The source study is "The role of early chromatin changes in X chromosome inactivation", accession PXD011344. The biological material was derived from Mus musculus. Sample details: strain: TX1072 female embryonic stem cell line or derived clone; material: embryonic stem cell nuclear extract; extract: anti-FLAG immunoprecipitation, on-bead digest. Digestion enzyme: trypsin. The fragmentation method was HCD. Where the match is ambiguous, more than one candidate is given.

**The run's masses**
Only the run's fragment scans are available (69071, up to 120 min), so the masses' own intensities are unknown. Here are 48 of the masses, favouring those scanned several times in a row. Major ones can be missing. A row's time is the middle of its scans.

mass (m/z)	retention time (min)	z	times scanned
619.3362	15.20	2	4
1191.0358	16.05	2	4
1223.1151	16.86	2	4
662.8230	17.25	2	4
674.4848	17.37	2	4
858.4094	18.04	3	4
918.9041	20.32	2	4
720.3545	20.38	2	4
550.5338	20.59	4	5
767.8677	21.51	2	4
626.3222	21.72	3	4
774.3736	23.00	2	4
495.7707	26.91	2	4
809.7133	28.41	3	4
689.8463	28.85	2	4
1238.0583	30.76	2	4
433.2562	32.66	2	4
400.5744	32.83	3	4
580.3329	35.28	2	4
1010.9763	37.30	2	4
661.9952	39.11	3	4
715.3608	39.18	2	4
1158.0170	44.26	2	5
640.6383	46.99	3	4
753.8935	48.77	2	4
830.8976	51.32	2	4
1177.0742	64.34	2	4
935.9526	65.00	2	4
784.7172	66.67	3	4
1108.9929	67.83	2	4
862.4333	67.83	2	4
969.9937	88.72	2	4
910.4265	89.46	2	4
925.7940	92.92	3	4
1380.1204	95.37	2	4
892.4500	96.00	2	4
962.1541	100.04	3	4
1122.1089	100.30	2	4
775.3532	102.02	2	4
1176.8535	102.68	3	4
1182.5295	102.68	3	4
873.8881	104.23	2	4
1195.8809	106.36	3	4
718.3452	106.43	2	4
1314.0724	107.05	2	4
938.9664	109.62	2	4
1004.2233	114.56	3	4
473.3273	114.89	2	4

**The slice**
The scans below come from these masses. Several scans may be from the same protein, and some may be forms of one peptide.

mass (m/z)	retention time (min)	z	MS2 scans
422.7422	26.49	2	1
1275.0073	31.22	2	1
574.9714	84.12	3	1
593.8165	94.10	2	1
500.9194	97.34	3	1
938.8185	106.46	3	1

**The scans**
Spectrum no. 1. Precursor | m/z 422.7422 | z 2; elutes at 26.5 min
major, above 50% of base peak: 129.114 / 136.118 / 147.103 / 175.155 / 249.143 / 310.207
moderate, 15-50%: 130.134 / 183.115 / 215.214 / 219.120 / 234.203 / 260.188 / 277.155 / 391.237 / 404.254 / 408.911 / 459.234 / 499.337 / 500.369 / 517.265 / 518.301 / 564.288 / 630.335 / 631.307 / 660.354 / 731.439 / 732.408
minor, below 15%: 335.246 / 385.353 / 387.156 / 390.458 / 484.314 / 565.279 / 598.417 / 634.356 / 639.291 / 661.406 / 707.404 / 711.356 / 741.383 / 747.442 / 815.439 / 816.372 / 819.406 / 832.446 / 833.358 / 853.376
Assignments:
| m/z | ion |
|---|---|
| 260.188 | y2 |
| 404.254 | y4 |
| 630.335 | y6 |
Putative peptide: LTEPGSIK
Confidence: fair, 70%
Lower-ranked matches: other (speculative, 30%)

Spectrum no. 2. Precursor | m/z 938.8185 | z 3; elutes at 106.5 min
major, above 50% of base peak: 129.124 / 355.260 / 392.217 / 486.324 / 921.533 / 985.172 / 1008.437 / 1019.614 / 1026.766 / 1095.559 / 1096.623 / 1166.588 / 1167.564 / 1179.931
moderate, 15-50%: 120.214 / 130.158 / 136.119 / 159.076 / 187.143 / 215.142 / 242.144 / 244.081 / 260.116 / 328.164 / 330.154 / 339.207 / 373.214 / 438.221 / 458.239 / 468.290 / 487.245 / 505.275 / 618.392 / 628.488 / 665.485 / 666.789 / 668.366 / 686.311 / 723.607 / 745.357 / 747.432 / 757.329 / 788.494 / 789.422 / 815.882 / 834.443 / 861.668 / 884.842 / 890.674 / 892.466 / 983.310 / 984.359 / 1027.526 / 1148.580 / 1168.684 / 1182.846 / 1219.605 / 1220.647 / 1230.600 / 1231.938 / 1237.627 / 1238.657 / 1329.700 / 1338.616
Assignments:
| m/z | ion |
|---|---|
| 392.217 | y4 |
| 618.392 | y6 |
| 747.432 | y7 |
| 834.443 | y8 |
| 1095.559 | y11 |
| 1166.588 | y12 |
| 1237.627 | y13 |
| 159.076 | b2 |
| 260.116 | b3 |
| 373.214 | b4 |
| 892.466 | b8 |
| 1230.600 | b11 |
| 1329.700 | b12 |
| 1148.580 | y12-H2O |
| 1219.605 | y13-H2O |
| 1220.647 | y13-NH3 |
| 468.290 | b5-H2O |
| 339.207 | internal QPL |
Putative peptide: SATLLYDQPLQVFTAASSSSELLSGTK
Confidence: firm, 99%

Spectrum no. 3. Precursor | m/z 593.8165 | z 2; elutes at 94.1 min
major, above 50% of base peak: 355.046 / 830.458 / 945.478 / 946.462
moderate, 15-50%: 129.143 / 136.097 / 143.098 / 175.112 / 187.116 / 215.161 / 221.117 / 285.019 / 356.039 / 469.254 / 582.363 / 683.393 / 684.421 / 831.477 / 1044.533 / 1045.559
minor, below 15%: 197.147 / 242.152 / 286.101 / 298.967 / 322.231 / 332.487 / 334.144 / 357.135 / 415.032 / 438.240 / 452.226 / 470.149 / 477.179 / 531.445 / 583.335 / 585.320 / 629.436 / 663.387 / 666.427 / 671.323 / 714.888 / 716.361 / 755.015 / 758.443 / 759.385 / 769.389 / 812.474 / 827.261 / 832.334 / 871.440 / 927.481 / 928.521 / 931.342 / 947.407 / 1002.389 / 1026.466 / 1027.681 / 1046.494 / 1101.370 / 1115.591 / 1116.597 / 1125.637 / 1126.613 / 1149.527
Assignments:
| m/z | ion |
|---|---|
| 175.112 | y1 |
| 469.254 | y3 |
| 582.363 | y4 |
| 683.393 | y5 |
| 830.458 | y6 |
| 945.478 | y7 |
| 1044.533 | y8 |
| 1115.591 | y9 |
| 242.152 | b3 |
| 452.226 | y3-NH3 |
| 812.474 | y6-H2O |
| 927.481 | y7-H2O |
| 585.320 | parent-NH3^2 |
| 1116.597 | y9 isotope |
Putative peptide: AAVDFTLFFR
Confidence: firm, 99%

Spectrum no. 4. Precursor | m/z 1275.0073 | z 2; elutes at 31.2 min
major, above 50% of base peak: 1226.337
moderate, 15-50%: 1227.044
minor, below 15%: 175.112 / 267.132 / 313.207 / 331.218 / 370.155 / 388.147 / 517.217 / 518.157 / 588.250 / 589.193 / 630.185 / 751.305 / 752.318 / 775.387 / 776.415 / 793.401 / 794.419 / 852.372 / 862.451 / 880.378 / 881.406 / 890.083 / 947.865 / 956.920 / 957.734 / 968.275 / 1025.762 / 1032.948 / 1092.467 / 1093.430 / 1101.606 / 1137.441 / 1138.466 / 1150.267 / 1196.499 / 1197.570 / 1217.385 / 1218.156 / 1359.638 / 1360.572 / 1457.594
Assignments:
| m/z | ion |
|---|---|
| 175.112 | y1 |
| 331.218 | y2 |
| 793.401 | y6 |
| 1457.594 | y12 |
| 388.147 | b3 |
| 517.217 | b4 |
| 588.250 | b5 |
| 751.305 | b6 |
| 880.378 | b7 |
| 1092.467 | b9 |
| 313.207 | y2-H2O |
| 775.387 | y6-H2O |
| 862.451 | y7-H3PO4 |
| 1196.499 | y11-H3PO4 |
| 1359.638 | y12-H3PO4 |
| 370.155 | b3-H2O |
| 752.318 | b6 isotope |
Putative peptide: SYHEAYEPDYGGGYS[Phospho]PSYDRR
Confidence: good, 85%
Lower-ranked matches: SYHEAYEPDYGGGYSPS[Phospho]YDRR (speculative, 5%)
Positional isomers that this scan does not fully resolve.

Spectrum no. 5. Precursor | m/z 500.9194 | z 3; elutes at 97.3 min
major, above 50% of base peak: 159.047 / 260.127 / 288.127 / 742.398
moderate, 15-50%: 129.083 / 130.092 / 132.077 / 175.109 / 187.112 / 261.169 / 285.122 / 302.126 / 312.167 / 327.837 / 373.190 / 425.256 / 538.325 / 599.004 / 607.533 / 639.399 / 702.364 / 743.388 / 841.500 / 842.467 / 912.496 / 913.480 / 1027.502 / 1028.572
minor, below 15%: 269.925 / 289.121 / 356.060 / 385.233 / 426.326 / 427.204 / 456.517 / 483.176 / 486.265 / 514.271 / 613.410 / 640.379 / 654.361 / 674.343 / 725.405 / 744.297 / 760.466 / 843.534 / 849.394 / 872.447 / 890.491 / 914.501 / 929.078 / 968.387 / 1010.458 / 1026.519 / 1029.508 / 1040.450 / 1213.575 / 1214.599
Assignments:
| m/z | ion |
|---|---|
| 312.167 | y2 |
| 425.256 | y3 |
| 538.325 | y4 |
| 639.399 | y5 |
| 742.398 | y6 |
| 841.500 | y7 |
| 912.496 | y8 |
| 1027.502 | y9 |
| 514.271 | y9^2 |
| 1213.575 | y10 |
| 288.127 | b2 |
| 261.169 | y4-NH3^2 |
| 725.405 | y6-NH3 |
| 1010.458 | y9-NH3 |
| 260.127 | a2 |
Putative peptide: TWWDAVCTLIHR
Confidence: firm, 99%

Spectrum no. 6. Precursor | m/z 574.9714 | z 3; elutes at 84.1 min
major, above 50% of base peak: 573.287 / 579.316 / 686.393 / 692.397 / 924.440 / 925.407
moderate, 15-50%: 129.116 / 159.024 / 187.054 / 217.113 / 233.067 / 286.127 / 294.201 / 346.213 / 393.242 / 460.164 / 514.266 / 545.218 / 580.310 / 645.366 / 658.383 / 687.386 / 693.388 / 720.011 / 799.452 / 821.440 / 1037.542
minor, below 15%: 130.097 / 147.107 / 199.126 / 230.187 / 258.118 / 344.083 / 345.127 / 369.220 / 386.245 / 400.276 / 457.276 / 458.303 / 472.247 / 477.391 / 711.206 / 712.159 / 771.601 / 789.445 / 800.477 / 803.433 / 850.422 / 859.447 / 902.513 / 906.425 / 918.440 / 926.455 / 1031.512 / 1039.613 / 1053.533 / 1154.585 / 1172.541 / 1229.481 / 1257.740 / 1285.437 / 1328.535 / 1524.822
Assignments:
| m/z | ion |
|---|---|
| 147.107 | y1 |
| 393.242 | y3 |
| 579.316 | y5 |
| 692.397 | y6 |
| 821.440 | y7 |
| 924.440 | y8 |
| 1037.542 | y9 |
| 573.287 | b5 |
| 686.393 | b6 |
| 799.452 | b7 |
| 1031.512 | b9 |
| 803.433 | y7-H2O |
| 906.425 | y8-H2O |
| 658.383 | a6 |
| 472.247 | internal KDDI |
| 580.310 | y5 isotope |
| 687.386 | b6 isotope |
Putative peptide: TKDDIIICEIGEVFK
Confidence: firm, 99%

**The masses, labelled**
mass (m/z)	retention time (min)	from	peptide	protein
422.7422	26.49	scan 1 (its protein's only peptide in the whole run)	LTEPGSIK (uncertain)	Col9a2, if the peptide is right (rests on one peptide)
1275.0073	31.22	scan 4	SYHEAYEPDYGGGYS[Phospho]PSYDRR (site uncertain)	Tjp2
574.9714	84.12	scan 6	TKDDIIICEIGEVFK	Samm50
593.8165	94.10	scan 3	AAVDFTLFFR	Ptpn13
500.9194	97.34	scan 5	TWWDAVCTLIHR	Ranbp2
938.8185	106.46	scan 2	SATLLYDQPLQVFTAASSSSELLSGTK	Erbin